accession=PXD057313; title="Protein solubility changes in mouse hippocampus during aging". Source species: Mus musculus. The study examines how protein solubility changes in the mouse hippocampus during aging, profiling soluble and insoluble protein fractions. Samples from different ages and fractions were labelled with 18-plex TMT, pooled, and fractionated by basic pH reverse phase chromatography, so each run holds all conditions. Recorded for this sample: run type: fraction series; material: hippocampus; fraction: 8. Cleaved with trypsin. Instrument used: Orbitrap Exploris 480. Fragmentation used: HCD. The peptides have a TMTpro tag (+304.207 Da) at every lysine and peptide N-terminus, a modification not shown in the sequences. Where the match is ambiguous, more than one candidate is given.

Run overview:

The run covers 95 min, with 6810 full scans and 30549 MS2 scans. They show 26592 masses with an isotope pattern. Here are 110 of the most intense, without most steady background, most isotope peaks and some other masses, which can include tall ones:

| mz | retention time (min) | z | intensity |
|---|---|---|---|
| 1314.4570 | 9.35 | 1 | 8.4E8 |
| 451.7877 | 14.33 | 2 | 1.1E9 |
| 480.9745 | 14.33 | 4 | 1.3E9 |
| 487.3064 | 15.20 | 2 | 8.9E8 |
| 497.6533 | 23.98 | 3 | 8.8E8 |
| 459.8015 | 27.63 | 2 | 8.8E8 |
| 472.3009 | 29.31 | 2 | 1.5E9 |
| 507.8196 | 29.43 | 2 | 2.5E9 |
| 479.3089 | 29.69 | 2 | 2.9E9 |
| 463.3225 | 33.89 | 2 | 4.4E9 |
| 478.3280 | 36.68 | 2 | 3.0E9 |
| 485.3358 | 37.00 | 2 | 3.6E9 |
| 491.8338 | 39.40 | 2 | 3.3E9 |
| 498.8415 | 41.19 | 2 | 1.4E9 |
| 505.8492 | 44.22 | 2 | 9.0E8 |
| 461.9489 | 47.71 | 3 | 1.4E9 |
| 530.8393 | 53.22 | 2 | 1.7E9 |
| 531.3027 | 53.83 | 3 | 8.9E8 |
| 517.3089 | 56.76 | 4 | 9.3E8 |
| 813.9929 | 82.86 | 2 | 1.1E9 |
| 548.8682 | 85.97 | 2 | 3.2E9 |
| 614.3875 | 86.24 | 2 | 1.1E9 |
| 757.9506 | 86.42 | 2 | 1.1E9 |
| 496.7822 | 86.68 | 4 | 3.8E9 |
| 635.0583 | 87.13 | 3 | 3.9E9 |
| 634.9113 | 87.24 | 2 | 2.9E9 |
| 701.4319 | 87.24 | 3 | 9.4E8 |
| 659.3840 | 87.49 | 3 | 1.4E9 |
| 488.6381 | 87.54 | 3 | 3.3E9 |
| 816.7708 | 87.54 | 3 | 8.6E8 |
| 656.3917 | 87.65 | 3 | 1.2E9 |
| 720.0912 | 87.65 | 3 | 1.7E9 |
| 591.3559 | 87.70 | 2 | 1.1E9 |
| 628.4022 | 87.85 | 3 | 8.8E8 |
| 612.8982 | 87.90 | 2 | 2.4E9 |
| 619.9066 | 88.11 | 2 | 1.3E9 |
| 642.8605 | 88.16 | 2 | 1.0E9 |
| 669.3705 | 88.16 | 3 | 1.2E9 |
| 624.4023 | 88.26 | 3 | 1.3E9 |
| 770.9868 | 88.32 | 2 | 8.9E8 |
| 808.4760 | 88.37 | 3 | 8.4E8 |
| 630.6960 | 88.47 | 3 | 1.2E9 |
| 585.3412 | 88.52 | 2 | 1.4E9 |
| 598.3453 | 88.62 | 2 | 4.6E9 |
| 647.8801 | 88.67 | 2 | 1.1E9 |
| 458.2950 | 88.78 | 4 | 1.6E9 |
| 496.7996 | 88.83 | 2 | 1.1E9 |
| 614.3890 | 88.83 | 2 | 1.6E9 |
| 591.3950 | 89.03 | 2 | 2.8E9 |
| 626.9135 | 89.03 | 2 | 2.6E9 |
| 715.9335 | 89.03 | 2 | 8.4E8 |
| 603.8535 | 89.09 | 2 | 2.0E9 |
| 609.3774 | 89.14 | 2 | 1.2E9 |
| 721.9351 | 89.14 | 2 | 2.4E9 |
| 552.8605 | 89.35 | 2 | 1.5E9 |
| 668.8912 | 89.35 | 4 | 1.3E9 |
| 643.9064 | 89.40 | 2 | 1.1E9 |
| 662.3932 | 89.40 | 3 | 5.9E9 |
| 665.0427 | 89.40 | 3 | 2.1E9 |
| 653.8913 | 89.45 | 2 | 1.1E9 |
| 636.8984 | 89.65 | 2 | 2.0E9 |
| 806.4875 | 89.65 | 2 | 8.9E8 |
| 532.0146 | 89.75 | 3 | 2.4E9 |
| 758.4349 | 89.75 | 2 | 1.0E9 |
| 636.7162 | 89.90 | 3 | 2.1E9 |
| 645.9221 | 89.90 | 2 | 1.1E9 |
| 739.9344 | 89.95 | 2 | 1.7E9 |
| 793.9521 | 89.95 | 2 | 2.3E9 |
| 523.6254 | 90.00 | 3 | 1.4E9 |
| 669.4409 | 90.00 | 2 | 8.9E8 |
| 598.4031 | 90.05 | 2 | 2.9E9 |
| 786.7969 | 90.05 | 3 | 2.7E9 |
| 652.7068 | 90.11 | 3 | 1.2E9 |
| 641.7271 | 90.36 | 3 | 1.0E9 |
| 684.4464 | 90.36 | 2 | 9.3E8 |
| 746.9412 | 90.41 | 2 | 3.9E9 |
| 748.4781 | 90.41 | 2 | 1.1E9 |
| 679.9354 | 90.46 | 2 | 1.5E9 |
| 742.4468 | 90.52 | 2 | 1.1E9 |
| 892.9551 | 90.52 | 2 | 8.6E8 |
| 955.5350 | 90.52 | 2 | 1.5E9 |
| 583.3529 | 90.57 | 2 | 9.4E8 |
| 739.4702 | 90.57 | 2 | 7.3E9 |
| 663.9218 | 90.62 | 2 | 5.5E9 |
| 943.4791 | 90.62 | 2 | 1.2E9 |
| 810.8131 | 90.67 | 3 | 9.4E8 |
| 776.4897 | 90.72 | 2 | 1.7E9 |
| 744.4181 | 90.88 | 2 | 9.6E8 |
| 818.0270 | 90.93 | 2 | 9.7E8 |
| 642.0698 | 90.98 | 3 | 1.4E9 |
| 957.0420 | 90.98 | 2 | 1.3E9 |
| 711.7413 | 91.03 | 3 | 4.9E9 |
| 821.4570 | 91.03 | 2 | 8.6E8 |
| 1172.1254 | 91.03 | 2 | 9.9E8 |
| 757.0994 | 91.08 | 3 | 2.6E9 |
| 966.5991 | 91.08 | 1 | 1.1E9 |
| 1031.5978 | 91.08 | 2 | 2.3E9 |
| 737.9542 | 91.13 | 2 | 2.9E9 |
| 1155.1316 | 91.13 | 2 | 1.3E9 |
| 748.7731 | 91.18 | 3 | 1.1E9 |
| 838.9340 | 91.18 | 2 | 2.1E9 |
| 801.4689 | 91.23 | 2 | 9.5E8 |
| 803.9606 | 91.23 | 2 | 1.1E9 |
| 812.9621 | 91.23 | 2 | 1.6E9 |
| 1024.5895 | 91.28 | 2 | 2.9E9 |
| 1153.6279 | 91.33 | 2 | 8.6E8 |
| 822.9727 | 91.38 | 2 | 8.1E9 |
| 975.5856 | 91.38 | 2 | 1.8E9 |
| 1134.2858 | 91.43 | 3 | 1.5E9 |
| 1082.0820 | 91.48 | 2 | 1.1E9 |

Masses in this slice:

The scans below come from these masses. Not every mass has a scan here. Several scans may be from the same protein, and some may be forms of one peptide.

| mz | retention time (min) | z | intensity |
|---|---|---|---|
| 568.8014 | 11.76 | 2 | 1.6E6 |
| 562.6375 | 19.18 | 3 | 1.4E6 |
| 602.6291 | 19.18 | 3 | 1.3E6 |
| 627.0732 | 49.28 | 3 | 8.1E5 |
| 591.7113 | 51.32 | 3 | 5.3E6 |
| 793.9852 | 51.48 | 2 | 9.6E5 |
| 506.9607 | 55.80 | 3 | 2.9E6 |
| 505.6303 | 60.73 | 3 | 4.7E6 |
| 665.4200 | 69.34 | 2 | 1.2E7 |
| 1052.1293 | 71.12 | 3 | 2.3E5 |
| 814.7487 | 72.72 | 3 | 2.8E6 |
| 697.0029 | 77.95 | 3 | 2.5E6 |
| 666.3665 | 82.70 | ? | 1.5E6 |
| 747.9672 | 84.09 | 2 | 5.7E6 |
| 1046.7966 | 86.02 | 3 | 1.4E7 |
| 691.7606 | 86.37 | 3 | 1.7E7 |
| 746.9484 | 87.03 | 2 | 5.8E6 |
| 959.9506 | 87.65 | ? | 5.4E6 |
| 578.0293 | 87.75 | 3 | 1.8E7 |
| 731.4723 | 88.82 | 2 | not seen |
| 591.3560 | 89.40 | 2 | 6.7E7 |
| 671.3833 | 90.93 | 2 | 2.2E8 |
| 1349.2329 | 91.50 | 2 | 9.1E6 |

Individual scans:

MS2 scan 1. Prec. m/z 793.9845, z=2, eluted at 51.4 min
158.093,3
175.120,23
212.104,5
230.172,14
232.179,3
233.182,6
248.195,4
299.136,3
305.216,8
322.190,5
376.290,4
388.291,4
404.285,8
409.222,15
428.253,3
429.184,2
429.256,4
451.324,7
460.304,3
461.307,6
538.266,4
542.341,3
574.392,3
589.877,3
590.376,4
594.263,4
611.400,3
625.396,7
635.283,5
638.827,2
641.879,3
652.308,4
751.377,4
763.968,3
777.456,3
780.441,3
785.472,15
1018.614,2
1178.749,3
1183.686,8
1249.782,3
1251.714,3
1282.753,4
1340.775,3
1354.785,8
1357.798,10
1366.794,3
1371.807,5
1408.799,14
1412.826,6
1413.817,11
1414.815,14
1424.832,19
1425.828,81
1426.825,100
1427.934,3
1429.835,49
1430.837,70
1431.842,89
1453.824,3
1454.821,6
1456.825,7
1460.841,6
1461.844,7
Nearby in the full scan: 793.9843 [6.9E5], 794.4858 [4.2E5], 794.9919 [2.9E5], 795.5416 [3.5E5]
Rank 1: VKVNEAYR
Assignment confidence: 99%
Other candidates: none close
Source protein: Brevican core protein (Bcan, Q61361)
Interpreted peaks:
158.09: y1-NH3
175.12: y1
305.22: whole tag
376.29: a1
404.29: b1
409.22: y3
538.27: y4
589.88: b5^2+
625.40: b6^2+
635.28: y5-NH3
652.31: y5
751.38: y6
785.47: parent-NH3^2+
1178.75: b5
1183.69: y7
1249.78: b6

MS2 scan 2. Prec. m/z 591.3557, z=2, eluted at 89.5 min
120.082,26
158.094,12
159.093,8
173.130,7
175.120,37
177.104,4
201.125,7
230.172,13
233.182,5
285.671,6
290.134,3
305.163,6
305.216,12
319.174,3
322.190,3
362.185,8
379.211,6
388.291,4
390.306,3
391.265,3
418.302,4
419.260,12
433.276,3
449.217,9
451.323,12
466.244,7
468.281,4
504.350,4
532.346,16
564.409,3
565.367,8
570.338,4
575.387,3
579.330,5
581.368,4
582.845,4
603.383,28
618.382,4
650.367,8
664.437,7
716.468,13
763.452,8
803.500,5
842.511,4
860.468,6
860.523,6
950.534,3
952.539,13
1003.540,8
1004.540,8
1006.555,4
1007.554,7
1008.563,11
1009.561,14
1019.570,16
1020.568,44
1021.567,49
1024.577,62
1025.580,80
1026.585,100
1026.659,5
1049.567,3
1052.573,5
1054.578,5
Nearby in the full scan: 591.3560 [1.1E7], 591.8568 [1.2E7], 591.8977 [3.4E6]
Rank 1: NLALSGFR
Assignment confidence: 99%
Other candidates: none close
Source protein: NEDD8-activating enzyme E1 catalytic subunit (Uba3, Q8C878)
Interpreted peaks:
120.08: Imm-F
158.09: y1-NH3
175.12: y1
305.16: y2-NH3
305.22: whole tag
322.19: y2
362.19: y3-NH3
379.21: y3
391.27: a1
419.26: b1
449.22: y4-NH3
466.24: y4
504.35: a2
532.35: b2
575.39: a3
579.33: y5
582.85: parent-NH3^2+
603.38: b3
650.37: y6
716.47: b4
763.45: y7
803.50: b5
842.51: b6-H2O
860.52: b6

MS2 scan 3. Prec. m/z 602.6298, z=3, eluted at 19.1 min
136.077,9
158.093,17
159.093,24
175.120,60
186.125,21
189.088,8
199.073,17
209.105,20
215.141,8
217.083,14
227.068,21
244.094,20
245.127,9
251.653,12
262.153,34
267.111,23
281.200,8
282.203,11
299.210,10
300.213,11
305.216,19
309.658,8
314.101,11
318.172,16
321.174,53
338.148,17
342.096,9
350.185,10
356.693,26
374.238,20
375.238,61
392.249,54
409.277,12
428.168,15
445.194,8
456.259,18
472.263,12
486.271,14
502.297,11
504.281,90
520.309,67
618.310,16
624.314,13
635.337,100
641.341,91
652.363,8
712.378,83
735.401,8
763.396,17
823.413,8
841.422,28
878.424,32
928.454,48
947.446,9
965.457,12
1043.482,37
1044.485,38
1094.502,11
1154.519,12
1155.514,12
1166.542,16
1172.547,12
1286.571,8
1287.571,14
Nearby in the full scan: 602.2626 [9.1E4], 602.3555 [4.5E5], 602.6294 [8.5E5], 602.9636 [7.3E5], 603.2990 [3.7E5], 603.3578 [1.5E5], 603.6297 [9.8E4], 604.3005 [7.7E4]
Rank 1: SQDQDSEAHELSR
Assignment confidence: 99%
Other candidates: none close
Source protein: Zinc finger CCCH domain-containing protein 18 (Zc3h18, Q0P678)
Interpreted peaks:
158.09: y1-NH3
175.12: y1
189.09: SE-CO internal
199.07: SE-H2O internal
209.11: AH internal
217.08: SE internal
244.09: QD internal
245.13: y2-NH3
262.15: y2
267.11: HE internal
305.22: whole tag
321.17: y5^2+
338.15: EAH internal
356.69: y6^2+
375.24: y3
392.25: b1
486.27: y4-H2O
502.30: b2-H2O
504.28: y4
520.31: b2
618.31: b3-NH3
624.31: y5-NH3
635.34: b3
641.34: y5
712.38: y6
735.40: a4
763.40: b4
823.41: y7-H2O
841.42: y7
878.42: b5
928.45: y8
947.45: b6-H2O
965.46: b6
1043.48: y9
1044.49: y9 isotope
1094.50: b7
1154.52: y10-NH3
1155.51: y10-NH3 isotope
1286.57: y11

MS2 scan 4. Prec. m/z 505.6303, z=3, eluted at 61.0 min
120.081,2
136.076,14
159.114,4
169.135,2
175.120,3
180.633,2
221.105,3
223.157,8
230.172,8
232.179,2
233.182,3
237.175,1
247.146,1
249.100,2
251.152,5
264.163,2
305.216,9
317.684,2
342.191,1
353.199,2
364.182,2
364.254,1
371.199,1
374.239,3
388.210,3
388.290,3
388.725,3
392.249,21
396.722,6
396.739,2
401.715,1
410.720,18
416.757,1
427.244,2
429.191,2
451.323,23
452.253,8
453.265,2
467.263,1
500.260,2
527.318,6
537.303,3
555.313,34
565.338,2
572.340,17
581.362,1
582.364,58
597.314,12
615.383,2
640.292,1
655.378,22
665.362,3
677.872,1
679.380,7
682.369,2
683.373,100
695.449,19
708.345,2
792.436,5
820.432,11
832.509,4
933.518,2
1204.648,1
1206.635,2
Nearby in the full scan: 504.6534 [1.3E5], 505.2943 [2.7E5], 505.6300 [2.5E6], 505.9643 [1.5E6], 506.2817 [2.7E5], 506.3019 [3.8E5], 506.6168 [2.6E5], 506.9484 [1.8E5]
Rank 1: SYQHIMK
Assignment confidence: 99%
Other candidates: none close
Source protein: Ras-related protein Rab-15 (Rab15, Q8K386)
Interpreted peaks:
136.08: Imm-Y
223.16: HI-CO internal
251.15: HI internal
305.22: whole tag
364.25: a1
392.25: b1
401.72: b4-H2O^2+
410.72: b4^2+
416.76: y4^2+
429.19: YQH internal
451.32: y1
467.26: b5^2+
527.32: a2
537.30: b2-H2O
555.31: b2
565.34: y2-NH3
582.36: y2
655.38: a3
665.36: b3-H2O
683.37: b3
695.45: y3
792.44: a4
820.43: b4
832.51: y4
933.52: b5

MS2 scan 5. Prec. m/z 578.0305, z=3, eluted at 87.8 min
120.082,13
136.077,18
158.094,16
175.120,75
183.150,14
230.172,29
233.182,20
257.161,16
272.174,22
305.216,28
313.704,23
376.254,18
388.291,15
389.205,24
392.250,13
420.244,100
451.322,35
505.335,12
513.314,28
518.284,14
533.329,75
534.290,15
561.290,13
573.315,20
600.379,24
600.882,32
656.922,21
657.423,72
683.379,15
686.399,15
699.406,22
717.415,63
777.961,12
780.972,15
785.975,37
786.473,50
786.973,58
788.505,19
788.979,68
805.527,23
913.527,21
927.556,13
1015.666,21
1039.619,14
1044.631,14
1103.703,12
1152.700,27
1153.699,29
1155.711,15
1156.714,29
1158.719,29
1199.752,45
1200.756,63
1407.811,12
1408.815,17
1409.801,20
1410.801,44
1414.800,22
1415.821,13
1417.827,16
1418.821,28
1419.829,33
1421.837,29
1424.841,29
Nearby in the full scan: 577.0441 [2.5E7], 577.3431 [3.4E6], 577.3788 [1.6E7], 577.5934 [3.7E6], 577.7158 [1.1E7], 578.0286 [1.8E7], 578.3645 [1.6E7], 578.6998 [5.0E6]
Rank 1: DLPSPLPTKR
Assignment confidence: 98%
Other candidates: none close
Source protein: Cold shock domain-containing protein C2 (Csdc2, Q91YQ3)
Interpreted peaks:
158.09: y1-NH3
175.12: y1
305.22: whole tag
392.25: a1
420.24: b1
505.34: a2
533.33: b2
600.38: y8^2+
600.88: y8^2+ isotope
656.92: y9^2+
699.41: b4-H2O
717.42: b4
788.51: y4-NH3
805.53: y4
927.56: b6
1015.67: y6
1199.75: y8
1200.76: y8 isotope

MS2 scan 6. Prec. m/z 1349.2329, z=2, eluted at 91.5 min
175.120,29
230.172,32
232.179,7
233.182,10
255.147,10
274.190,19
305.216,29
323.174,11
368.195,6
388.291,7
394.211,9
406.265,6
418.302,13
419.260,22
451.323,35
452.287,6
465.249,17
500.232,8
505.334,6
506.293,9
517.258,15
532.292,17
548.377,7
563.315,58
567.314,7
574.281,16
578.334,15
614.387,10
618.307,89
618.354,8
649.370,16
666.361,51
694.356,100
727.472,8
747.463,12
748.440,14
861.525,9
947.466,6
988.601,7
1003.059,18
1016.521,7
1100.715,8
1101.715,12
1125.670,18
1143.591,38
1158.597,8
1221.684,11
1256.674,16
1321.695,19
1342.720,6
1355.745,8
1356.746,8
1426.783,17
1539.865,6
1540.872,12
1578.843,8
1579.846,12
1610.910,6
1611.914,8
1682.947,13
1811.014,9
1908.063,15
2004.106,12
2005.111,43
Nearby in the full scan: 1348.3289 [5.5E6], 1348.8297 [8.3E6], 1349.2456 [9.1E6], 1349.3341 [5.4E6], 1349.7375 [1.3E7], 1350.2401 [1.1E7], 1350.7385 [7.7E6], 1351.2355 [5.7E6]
Rank 1: NSGMPPGAAAIAVLPVTLDTPMNR
Assignment confidence: 99%
Other candidates: none close
Source protein: Dihydropteridine reductase (Qdpr, Q8BVI4)
Interpreted peaks:
175.12: y1
305.22: whole tag
323.17: PPGA internal
368.20: PGAAA internal
394.21: PPGAA internal
419.26: b1
465.25: PPGAAA internal
500.23: y4-NH3
506.29: b2
517.26: y4
563.32: b3
618.31: y5
666.36: a4
694.36: b4
947.47: y8
1016.52: b8
1143.59: y10
1158.60: b10
1256.67: y11
1342.72: b12
1355.75: y12
1356.75: y12 isotope
1426.78: y13
1539.87: y14
1610.91: y15
1611.91: y15 isotope
2004.11: y20

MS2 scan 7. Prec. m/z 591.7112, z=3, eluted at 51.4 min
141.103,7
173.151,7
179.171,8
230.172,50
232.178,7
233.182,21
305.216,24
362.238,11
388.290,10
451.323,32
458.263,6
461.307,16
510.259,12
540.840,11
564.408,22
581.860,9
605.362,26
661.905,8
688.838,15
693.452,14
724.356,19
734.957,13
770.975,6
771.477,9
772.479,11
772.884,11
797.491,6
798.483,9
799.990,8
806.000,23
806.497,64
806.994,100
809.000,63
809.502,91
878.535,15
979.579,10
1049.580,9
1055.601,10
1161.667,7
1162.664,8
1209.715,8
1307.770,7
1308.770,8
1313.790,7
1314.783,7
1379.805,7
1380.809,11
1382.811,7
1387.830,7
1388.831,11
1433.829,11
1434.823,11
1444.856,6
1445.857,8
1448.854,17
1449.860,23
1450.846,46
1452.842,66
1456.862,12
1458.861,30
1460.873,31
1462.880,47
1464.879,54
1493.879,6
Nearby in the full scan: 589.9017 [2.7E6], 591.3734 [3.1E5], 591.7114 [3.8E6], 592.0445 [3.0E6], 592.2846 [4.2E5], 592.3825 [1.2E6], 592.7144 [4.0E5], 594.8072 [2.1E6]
Rank 1: GKTGQELK
Assignment confidence: 90%
Other candidates: none close
Source protein: Growth hormone-inducible transmembrane protein (Ghitm, Q91VC9)
Interpreted peaks:
305.22: whole tag
362.24: b1
451.32: y1
540.84: b5^2+
564.41: y2
605.36: b6^2+
661.91: b7^2+
693.45: y3
878.54: y5
979.58: y6
1209.72: b6

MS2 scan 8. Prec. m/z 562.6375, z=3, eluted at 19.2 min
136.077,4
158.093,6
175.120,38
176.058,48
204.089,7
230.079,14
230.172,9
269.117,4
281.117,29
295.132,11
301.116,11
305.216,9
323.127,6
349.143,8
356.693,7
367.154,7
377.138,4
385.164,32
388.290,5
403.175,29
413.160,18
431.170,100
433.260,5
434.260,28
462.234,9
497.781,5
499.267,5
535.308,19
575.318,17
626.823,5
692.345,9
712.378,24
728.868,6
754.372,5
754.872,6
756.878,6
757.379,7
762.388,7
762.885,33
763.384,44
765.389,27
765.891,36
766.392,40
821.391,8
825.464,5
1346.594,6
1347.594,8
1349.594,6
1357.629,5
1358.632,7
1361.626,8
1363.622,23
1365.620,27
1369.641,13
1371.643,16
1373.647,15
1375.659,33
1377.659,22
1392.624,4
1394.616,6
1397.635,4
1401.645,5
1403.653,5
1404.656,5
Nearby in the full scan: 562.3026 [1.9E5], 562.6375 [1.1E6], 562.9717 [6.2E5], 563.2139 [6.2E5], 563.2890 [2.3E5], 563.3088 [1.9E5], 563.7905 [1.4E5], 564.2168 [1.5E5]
Rank 1: EEEEEKER
Assignment confidence: 90%
Other candidates: none close
Source protein: Voltage-dependent L-type calcium channel subunit alpha-1C (Cacna1c, Q01815) (or a close relative)
Interpreted peaks:
158.09: y1-NH3
175.12: y1
305.22: whole tag
433.26: y4^2+
434.26: b1
497.78: y5^2+
535.31: a2
626.82: y7^2+
692.35: b3
821.39: b4

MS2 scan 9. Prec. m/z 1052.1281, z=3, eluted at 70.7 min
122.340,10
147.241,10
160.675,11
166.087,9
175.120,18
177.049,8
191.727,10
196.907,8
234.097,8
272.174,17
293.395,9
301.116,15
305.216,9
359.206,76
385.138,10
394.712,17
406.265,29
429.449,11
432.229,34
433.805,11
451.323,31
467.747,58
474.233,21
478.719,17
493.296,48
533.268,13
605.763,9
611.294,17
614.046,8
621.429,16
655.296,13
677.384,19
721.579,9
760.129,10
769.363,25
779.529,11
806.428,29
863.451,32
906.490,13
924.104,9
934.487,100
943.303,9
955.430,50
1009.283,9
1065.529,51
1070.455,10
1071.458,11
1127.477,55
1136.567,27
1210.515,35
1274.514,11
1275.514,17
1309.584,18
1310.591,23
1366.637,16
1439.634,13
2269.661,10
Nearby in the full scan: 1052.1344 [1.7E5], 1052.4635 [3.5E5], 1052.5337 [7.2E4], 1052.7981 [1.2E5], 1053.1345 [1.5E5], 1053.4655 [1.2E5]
Rank 1: TSPSEGAMANDESAEVM(+15.99)GDGESAHDSPR
Assignment confidence: 99%
Other candidates: none close
Source protein: GTPase-activating protein and VPS9 domain-containing protein 1 (Gapvd1, Q6PAR5)
Interpreted peaks:
175.12: y1
272.17: y2
301.12: AND internal
305.22: whole tag
359.21: y3
406.27: b1
474.23: y4
493.30: b2
611.29: y5
677.38: b4
769.36: y7
806.43: b5
863.45: b6
906.49: a7
934.49: b7
955.43: y9
1065.53: b8
1070.46: y10
1071.46: y10 isotope
1127.48: y11
1136.57: b9
1210.52: y12-CH4SO
1274.51: y12
1275.51: y12 isotope
1309.58: y13-CH4SO
1310.59: y13-CH4SO isotope

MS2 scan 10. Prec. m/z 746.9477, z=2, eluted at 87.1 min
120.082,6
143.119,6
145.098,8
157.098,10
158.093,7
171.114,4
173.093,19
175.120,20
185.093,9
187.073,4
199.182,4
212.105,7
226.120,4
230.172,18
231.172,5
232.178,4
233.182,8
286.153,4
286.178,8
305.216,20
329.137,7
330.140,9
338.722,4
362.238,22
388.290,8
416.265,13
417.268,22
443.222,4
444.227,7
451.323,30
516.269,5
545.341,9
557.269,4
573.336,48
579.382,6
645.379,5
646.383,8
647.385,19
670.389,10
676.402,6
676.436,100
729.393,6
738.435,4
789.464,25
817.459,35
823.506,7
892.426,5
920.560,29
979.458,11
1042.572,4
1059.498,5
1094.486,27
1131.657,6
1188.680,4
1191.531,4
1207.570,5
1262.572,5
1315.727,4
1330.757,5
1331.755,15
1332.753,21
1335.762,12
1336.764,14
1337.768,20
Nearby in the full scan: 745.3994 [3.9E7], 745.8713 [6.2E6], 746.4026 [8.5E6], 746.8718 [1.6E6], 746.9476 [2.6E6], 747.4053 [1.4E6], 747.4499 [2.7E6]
Rank 1: GPNPFPQK
Assignment confidence: 99%
Other candidates: none close
Source protein: E3 ubiquitin-protein ligase UBR2 (Ubr2, Q6WKZ8)
Interpreted peaks:
120.08: Imm-F
305.22: whole tag
362.24: b1
451.32: y1
545.34: a3
573.34: b3
579.38: y2
670.39: b4
676.44: y3
738.44: parent-NH3^2+
789.46: a5
817.46: b5
823.51: y4
920.56: y5
1042.57: b7
1131.66: y7

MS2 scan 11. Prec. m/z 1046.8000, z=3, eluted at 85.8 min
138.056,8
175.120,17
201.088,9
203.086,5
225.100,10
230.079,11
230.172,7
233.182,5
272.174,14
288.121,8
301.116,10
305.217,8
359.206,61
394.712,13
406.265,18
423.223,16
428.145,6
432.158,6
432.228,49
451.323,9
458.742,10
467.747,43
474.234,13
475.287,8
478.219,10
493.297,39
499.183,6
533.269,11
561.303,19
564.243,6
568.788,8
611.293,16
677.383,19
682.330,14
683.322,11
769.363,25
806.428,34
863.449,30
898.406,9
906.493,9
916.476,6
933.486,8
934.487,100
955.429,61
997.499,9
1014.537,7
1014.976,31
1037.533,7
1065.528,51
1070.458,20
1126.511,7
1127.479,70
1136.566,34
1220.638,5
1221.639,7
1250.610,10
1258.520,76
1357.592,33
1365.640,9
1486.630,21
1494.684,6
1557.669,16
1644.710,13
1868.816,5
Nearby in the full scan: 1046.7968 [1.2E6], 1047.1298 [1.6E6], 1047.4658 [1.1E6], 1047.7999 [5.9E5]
Compared with scan 9, the neutral mass is about 15.98 Da lighter. Shared peaks include scan 9's y2, y3, y4, y5, y7, y9, y10 and y11. Shifted by that mass: scan 9's y12 to 1258.52.
Rank 1: TSPSEGAMANDESAEVMGDGESAHDSPR
Assignment confidence: 99%
Other candidates: none close
Source protein: GTPase-activating protein and VPS9 domain-containing protein 1 (Gapvd1, Q6PAR5)
Interpreted peaks:
175.12: y1
201.09: AE internal
203.09: AM internal
230.08: ND internal
272.17: y2
288.12: ESA internal
301.12: AND internal
305.22: whole tag
359.21: y3
406.27: b1
432.16: MAND internal
474.23: y4
475.29: b2-H2O
478.22: y9^2+
493.30: b2
564.24: y11^2+
611.29: y5
677.38: b4
682.33: y6
769.36: y7
806.43: b5
863.45: b6
898.41: y8
906.49: a7
916.48: b7-H2O
934.49: b7
955.43: y9
1037.53: a8
1065.53: b8
1070.46: y10
1127.48: y11
1136.57: b9
1250.61: b10
1258.52: y12
1357.59: y13
1365.64: b11
1486.63: y14
1494.68: b12
1557.67: y15
1644.71: y16

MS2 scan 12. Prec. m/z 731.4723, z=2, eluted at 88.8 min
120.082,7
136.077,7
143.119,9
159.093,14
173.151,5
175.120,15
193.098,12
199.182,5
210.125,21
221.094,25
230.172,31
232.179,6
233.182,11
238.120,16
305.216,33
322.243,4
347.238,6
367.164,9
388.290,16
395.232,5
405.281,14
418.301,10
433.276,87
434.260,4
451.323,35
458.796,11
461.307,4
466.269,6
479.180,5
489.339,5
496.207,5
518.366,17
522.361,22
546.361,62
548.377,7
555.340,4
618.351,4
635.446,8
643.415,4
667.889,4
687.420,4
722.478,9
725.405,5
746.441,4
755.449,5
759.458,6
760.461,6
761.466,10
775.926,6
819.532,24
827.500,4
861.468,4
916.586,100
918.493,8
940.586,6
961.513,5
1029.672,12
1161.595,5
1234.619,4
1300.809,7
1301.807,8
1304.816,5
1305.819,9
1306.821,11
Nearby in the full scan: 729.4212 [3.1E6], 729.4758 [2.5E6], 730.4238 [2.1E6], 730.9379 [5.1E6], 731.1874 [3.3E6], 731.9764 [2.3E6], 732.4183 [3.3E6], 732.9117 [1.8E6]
Rank 1: QLPPSIAK
Assignment confidence: 99%
Other candidates: none close
Source protein: Ubiquinone biosynthesis monooxygenase COQ6, mitochondrial (Coq6, Q8R1S0)
Interpreted peaks:
305.22: whole tag
395.23: LPPS internal
405.28: a1
433.28: b1
451.32: y1
458.80: y6^2+
466.27: PPSIA internal
518.37: a2
522.36: y2
546.36: b2
635.45: y3
643.42: b3
722.48: y4
819.53: y5
827.50: b5
916.59: y6
940.59: b6
1029.67: y7

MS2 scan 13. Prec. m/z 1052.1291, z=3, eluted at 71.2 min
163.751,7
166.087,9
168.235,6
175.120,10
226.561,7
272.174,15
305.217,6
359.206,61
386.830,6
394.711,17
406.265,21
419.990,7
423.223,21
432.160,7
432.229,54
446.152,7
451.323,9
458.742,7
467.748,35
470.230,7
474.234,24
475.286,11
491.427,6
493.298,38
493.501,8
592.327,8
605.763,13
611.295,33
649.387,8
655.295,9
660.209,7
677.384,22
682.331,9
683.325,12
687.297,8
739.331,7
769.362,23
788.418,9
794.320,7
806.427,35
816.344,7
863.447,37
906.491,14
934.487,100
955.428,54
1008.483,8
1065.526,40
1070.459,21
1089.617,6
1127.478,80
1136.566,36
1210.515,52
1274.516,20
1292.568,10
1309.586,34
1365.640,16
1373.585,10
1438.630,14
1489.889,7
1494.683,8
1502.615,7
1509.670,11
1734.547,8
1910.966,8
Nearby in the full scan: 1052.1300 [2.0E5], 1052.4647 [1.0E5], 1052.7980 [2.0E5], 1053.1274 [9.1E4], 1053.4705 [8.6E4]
Same precursor as scan 9. The peaks in common include that scan's y3, y4, y5, y7, y9, y10, y11 and y12.
Rank 1: TSPSEGAMANDESAEVM(+15.99)GDGESAHDSPR
Assignment confidence: 99%
Other candidates: none close
Source protein: GTPase-activating protein and VPS9 domain-containing protein 1 (Gapvd1, Q6PAR5)
Interpreted peaks:
175.12: y1
272.17: y2
305.22: whole tag
359.21: y3
406.27: b1
432.16: MAND internal
446.15: NDES internal
474.23: y4
475.29: b2-H2O
493.30: b2
611.30: y5
649.39: a4
655.30: y13-CH4SO^2+
677.38: b4
682.33: y6
687.30: y13^2+
769.36: y7
788.42: b5-H2O
806.43: b5
863.45: b6
906.49: a7
934.49: b7
955.43: y9
1065.53: b8
1070.46: y10
1127.48: y11
1136.57: b9
1210.52: y12-CH4SO
1274.52: y12
1309.59: y13-CH4SO
1365.64: b11
1373.59: y13
1438.63: y14-CH4SO
1494.68: b12
1502.62: y14
1509.67: y15-CH4SO

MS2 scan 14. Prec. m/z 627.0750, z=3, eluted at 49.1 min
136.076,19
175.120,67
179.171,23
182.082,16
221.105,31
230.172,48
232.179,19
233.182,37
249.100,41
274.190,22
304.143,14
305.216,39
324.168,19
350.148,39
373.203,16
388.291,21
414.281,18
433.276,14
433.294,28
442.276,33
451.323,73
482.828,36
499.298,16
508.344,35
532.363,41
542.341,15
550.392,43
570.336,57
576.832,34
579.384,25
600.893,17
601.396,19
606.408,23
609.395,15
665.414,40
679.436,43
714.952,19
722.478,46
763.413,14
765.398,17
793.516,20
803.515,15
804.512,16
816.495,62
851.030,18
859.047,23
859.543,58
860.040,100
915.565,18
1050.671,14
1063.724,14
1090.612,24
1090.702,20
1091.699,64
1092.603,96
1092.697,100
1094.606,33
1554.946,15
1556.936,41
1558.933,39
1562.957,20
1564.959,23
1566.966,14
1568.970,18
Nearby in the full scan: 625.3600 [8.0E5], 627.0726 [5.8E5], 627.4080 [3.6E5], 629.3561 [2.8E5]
Rank 1: QKVVHEVK
Assignment confidence: 99%
Other candidates: none close
Source protein: Protein kinase C gamma type (Prkcg, P63318)
Interpreted peaks:
305.22: whole tag
433.28: b1
433.29: b2^2+
451.32: y1
482.83: b3^2+
532.36: b4^2+
550.39: y2
600.89: b5^2+
601.40: b5^2+ isotope
665.41: b6^2+
679.44: y3
714.95: b7^2+
816.50: y4
915.57: y5
1063.72: b4

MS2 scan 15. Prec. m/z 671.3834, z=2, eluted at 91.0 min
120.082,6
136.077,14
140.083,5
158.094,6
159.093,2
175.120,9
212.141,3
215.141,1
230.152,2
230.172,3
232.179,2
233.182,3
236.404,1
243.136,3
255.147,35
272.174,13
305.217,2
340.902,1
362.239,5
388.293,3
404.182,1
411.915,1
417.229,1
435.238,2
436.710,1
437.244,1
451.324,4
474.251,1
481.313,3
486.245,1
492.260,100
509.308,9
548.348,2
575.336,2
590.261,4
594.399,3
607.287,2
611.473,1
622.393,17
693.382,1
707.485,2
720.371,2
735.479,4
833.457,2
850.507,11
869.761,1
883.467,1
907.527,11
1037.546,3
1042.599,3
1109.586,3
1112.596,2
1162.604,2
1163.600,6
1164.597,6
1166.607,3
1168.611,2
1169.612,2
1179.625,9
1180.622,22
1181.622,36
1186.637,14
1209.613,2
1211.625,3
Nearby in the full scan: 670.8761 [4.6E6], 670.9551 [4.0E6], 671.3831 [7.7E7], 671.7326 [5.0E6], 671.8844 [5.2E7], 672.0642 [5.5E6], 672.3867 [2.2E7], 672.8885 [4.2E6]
Rank 1: GFLIDGYPR
Assignment confidence: 99%
Other candidates: none close
Source protein: Adenylate kinase isoenzyme 5 (Ak5, Q920P5) (or a close relative)
Interpreted peaks:
120.08: Imm-F
136.08: Imm-Y
158.09: y1-NH3
175.12: y1
255.15: y2-NH3
272.17: y2
305.22: whole tag
362.24: b1
417.23: y7^2+
435.24: y3
474.25: y4-H2O
481.31: a2
492.26: y4
509.31: b2
590.26: y5-NH3
594.40: a3
607.29: y5
622.39: b3
707.49: a4
720.37: y6
735.48: b4
833.46: y7
850.51: b5
907.53: b6

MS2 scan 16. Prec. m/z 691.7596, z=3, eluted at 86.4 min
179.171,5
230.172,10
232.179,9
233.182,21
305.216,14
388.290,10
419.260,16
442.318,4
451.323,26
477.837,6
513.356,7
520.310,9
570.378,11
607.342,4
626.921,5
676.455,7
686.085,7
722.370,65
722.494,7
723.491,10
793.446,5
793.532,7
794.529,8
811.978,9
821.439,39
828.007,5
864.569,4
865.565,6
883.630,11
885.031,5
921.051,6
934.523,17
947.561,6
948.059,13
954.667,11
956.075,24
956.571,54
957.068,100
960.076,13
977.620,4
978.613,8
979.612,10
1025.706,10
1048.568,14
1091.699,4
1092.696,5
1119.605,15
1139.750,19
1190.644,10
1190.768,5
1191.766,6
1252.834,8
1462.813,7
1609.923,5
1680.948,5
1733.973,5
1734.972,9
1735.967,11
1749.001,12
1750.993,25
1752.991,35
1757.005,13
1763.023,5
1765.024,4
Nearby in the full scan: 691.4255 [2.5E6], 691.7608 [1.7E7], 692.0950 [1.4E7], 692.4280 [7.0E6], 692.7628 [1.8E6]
Rank 1: NTSDVINAAKK
Assignment confidence: 99%
Other candidates: none close
Source protein: Catenin alpha-2 (Ctnna2, Q61301)
Interpreted peaks:
305.22: whole tag
419.26: b1
442.32: y2^2+
451.32: y1
477.84: y3^2+
513.36: y4^2+
520.31: b2
570.38: y5^2+
607.34: b3
626.92: y6^2+
676.46: y7^2+
686.09: parent-NH3^3+
722.37: b4
793.45: a5
811.98: b10^2+
821.44: b5
828.01: y10^2+
883.63: y2
934.52: b6
954.67: y3
1025.71: y4
1048.57: b7
1119.61: b8
1139.75: y5
1190.64: b9
1252.83: y6

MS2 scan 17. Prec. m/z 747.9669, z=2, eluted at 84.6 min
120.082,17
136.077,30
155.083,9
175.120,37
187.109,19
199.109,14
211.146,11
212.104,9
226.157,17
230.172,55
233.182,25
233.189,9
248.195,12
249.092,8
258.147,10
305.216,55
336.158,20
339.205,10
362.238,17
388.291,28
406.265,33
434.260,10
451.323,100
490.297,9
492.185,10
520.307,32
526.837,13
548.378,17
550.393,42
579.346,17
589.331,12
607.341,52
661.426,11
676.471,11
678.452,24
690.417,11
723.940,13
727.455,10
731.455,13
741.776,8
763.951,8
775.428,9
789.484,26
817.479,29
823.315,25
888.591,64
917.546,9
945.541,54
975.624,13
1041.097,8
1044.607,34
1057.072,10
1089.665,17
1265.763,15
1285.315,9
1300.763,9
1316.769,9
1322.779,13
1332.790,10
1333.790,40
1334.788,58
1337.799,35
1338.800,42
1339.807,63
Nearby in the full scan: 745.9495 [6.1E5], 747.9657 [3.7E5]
Rank 1: TNSPLQVK
Assignment confidence: 99%
Other candidates: none close
Source protein: Contactin-associated protein-like 2 (Cntnap2, Q9CPW0)
Interpreted peaks:
305.22: whole tag
339.21: PLQ internal
406.27: b1
451.32: y1
520.31: b2
550.39: y2
579.35: a3
589.33: b3-H2O
607.34: b3
661.43: y3-NH3
678.45: y3
789.48: a5
817.48: b5
888.59: y5
917.55: a6
945.54: b6
975.62: y6
1044.61: b7
1089.67: y7

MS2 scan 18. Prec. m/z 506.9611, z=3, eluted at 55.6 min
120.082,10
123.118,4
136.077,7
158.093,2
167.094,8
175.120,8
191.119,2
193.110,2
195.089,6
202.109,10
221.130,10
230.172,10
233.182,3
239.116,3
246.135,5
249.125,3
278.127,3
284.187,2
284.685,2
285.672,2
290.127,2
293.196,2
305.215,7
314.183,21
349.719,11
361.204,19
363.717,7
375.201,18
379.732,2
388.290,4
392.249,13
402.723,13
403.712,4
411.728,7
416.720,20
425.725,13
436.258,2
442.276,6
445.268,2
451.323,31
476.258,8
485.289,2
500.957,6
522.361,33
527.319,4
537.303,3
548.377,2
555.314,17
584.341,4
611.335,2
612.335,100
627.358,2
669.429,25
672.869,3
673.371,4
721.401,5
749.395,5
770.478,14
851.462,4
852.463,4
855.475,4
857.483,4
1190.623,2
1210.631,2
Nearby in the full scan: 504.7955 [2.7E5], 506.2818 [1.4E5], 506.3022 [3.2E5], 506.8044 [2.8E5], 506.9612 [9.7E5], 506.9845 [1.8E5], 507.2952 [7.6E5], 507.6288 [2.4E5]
Rank 1: SYGHTFAK
Assignment confidence: 99%
Other candidates: none close
Source protein: Brefeldin A-inhibited guanine nucleotide-exchange protein 2 (Arfgef2, A2A5R2)
Interpreted peaks:
120.08: Imm-F
136.08: Imm-Y
167.09: GH-CO internal
195.09: GH internal
221.13: TF-CO internal
239.12: HT internal
249.13: TF internal
305.22: whole tag
375.20: b4^2+
392.25: b1
416.72: b5-H2O^2+
425.73: b5^2+
445.27: y5-H2O^2+
451.32: y1
500.96: parent-H2O^3+
522.36: y2
527.32: a2
537.30: b2-H2O
555.31: b2
584.34: a3
612.34: b3
669.43: y3
721.40: a4
749.40: b4
770.48: y4

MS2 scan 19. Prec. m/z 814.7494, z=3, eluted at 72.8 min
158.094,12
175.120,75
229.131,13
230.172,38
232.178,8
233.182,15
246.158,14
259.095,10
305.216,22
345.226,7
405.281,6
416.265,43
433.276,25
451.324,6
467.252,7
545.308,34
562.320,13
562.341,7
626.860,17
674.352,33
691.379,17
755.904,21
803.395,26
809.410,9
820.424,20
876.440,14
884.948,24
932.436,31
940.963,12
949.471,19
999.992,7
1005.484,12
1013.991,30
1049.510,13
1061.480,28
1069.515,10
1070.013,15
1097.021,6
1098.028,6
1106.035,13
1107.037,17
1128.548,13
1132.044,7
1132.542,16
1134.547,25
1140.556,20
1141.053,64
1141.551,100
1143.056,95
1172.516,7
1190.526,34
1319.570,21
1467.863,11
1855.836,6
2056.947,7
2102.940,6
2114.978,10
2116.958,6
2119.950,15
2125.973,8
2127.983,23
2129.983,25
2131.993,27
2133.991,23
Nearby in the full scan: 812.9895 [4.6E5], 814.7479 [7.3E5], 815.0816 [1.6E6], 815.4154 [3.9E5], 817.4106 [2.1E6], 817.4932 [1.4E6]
Rank 1: QEEKEEEEEEEAVAR
Assignment confidence: 99%
Other candidates: none close
Source protein: Chromogranin-A (Chga, P26339)
Interpreted peaks:
158.09: y1-NH3
175.12: y1
229.13: y2-NH3
246.16: y2
259.10: EE internal
305.22: whole tag
345.23: y3
405.28: a1
416.27: y4
433.28: b1
545.31: y5
562.32: b2
562.34: b4^2+
626.86: b5^2+
674.35: y6
691.38: b6^2+
755.90: b7^2+
803.40: y7
820.42: b8^2+
876.44: y12^2+
884.95: b9^2+
932.44: y8
940.96: y13^2+
949.47: b10^2+
1005.48: y14^2+
1013.99: b11^2+
1049.51: b12^2+
1061.48: y9
1172.52: y10-H2O
1190.53: y10
1319.57: y11

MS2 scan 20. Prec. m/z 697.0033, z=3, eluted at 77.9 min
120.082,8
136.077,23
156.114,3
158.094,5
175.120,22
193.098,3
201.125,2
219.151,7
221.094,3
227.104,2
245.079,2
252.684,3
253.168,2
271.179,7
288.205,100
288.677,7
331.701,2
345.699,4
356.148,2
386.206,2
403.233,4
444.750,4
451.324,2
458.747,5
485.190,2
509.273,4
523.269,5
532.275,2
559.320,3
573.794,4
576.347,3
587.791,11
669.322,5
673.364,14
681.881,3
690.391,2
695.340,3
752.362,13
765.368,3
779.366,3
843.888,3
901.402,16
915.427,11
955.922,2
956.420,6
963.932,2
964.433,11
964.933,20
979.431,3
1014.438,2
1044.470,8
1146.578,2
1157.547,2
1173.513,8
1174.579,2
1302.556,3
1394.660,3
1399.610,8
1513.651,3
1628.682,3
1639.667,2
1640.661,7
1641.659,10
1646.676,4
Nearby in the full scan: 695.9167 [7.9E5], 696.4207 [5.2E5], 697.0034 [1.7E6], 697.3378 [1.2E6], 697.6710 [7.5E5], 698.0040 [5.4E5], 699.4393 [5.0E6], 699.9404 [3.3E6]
Rank 1: RDNPEEEYGYEDLR
Assignment confidence: 99%
Other candidates: none close
Source protein: HBS1-like protein (Hbs1l, Q69ZS7)
Interpreted peaks:
136.08: Imm-Y
158.09: y1-NH3
175.12: y1
193.10: YG-CO internal
221.09: YG internal
227.10: PE internal
245.08: ED internal
271.18: y2-NH3
288.21: y2
288.68: b2^2+
345.70: b3^2+
356.15: PEE internal
386.21: y3-NH3
403.23: y3
458.75: b5^2+
485.19: PEEE internal
523.27: b6^2+
532.28: y4
559.32: b2-NH3
576.35: b2
587.79: b7^2+
669.32: b8^2+
673.36: b3-NH3
690.39: b3
695.34: y5
752.36: y6
779.37: b10^2+
843.89: b11^2+
901.40: b12^2+
915.43: y7
1044.47: y8
1146.58: a7
1157.55: b7-NH3
1173.51: y9
1174.58: b7
1302.56: y10
1394.66: b9
1399.61: y11
1513.65: y12
1628.68: y13

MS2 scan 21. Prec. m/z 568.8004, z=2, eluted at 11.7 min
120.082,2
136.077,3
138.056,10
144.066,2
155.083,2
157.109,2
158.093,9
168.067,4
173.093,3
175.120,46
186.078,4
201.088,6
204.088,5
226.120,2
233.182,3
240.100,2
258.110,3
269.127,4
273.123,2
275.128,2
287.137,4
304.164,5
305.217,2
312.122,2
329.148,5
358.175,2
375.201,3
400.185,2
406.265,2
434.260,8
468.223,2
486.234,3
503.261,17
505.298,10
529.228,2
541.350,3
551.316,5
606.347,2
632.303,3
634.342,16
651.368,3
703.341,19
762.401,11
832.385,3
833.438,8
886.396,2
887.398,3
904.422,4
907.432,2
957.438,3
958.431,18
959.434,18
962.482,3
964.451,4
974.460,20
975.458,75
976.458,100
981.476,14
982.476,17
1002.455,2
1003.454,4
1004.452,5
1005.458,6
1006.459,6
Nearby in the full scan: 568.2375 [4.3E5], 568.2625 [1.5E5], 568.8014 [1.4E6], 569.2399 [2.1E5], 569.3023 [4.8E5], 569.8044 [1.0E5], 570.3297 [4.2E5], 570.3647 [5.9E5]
Rank 1: EAEQAER
Assignment confidence: 99%
Other candidates: none close
Source protein: Apoptotic chromatin condensation inducer in the nucleus (Acin1, Q9JIX8)
Interpreted peaks:
157.11: y1-H2O
158.09: y1-NH3
175.12: y1
287.14: y2-NH3
304.16: y2
305.22: whole tag
329.15: AEQ internal
358.18: y3-NH3
375.20: y3
400.19: AEQA internal
406.27: a1
434.26: b1
486.23: y4-NH3
503.26: y4
505.30: b2
606.35: a3
632.30: y5
634.34: b3
703.34: y6
762.40: b4
833.44: b5
962.48: b6

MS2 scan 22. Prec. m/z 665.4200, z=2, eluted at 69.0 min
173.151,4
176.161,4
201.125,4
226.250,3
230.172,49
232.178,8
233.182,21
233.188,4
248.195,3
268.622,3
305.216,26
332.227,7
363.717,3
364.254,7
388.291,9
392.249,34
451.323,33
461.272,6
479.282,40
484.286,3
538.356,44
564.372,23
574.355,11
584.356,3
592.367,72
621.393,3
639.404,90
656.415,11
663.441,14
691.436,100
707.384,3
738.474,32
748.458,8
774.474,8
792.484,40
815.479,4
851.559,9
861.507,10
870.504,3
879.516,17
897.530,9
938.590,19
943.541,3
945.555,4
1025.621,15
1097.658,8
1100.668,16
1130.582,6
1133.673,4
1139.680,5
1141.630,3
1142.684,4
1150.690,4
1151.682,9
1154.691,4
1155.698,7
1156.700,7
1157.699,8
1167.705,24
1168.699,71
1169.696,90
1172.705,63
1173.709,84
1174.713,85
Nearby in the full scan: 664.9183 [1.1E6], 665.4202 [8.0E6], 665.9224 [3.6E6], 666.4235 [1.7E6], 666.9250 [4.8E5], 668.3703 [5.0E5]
Rank 1: SSLVTSK
Assignment confidence: 99%
Other candidates: none close
Source protein: Alpha-endosulfine (Ensa, P60840)
Interpreted peaks:
201.13: SL internal
305.22: whole tag
364.25: a1
392.25: b1
451.32: y1
461.27: b2-H2O
479.28: b2
538.36: y2
564.37: a3
574.36: b3-H2O
592.37: b3
621.39: y3-H2O
639.40: y3
656.42: parent-H2O^2+
663.44: a4
691.44: b4
738.47: y4
774.47: b5-H2O
792.48: b5
851.56: y5
861.51: b6-H2O
879.52: b6
938.59: y6

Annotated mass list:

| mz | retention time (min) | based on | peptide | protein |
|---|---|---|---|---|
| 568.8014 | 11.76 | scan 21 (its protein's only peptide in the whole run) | EAEQAER | Acin1 (rests on one peptide) |
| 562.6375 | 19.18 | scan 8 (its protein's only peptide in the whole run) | EEEEEKER | Cacna1c (or a close relative) (rests on one peptide) |
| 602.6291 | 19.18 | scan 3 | SQDQDSEAHELSR | Zc3h18 |
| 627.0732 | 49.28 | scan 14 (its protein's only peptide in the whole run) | QKVVHEVK | Prkcg (rests on one peptide) |
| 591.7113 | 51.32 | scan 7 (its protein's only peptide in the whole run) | GKTGQELK | Ghitm (rests on one peptide) |
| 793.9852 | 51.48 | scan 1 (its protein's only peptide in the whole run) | VKVNEAYR | Bcan (rests on one peptide) |
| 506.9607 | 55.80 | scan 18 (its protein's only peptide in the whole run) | SYGHTFAK | Arfgef2 (rests on one peptide) |
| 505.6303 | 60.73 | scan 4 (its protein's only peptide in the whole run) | SYQHIMK | Rab15 (rests on one peptide) |
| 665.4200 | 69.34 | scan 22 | SSLVTSK | Ensa |
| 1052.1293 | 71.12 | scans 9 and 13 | TSPSEGAMANDESAEVM(+15.99)GDGESAHDSPR | Gapvd1 |
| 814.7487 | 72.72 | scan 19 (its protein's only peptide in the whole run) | QEEKEEEEEEEAVAR | Chga (rests on one peptide) |
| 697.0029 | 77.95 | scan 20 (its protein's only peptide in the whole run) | RDNPEEEYGYEDLR | Hbs1l (rests on one peptide) |
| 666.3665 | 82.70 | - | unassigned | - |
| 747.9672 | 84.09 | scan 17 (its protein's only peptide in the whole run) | TNSPLQVK | Cntnap2 (rests on one peptide) |
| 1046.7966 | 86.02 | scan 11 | TSPSEGAMANDESAEVMGDGESAHDSPR | Gapvd1 |
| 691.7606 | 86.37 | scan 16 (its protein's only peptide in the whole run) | NTSDVINAAKK | Ctnna2 (rests on one peptide) |
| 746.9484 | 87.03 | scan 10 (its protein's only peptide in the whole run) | GPNPFPQK | Ubr2 (rests on one peptide) |
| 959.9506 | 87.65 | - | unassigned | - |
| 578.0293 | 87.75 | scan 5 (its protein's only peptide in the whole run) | DLPSPLPTKR | Csdc2 (rests on one peptide) |
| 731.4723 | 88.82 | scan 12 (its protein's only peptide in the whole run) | QLPPSIAK | Coq6 (rests on one peptide) |
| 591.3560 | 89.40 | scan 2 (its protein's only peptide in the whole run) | NLALSGFR | Uba3 (rests on one peptide) |
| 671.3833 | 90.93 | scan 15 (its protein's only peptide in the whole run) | GFLIDGYPR | Ak5 (or a close relative) (rests on one peptide) |
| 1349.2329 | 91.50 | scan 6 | NSGMPPGAAAIAVLPVTLDTPMNR | Qdpr |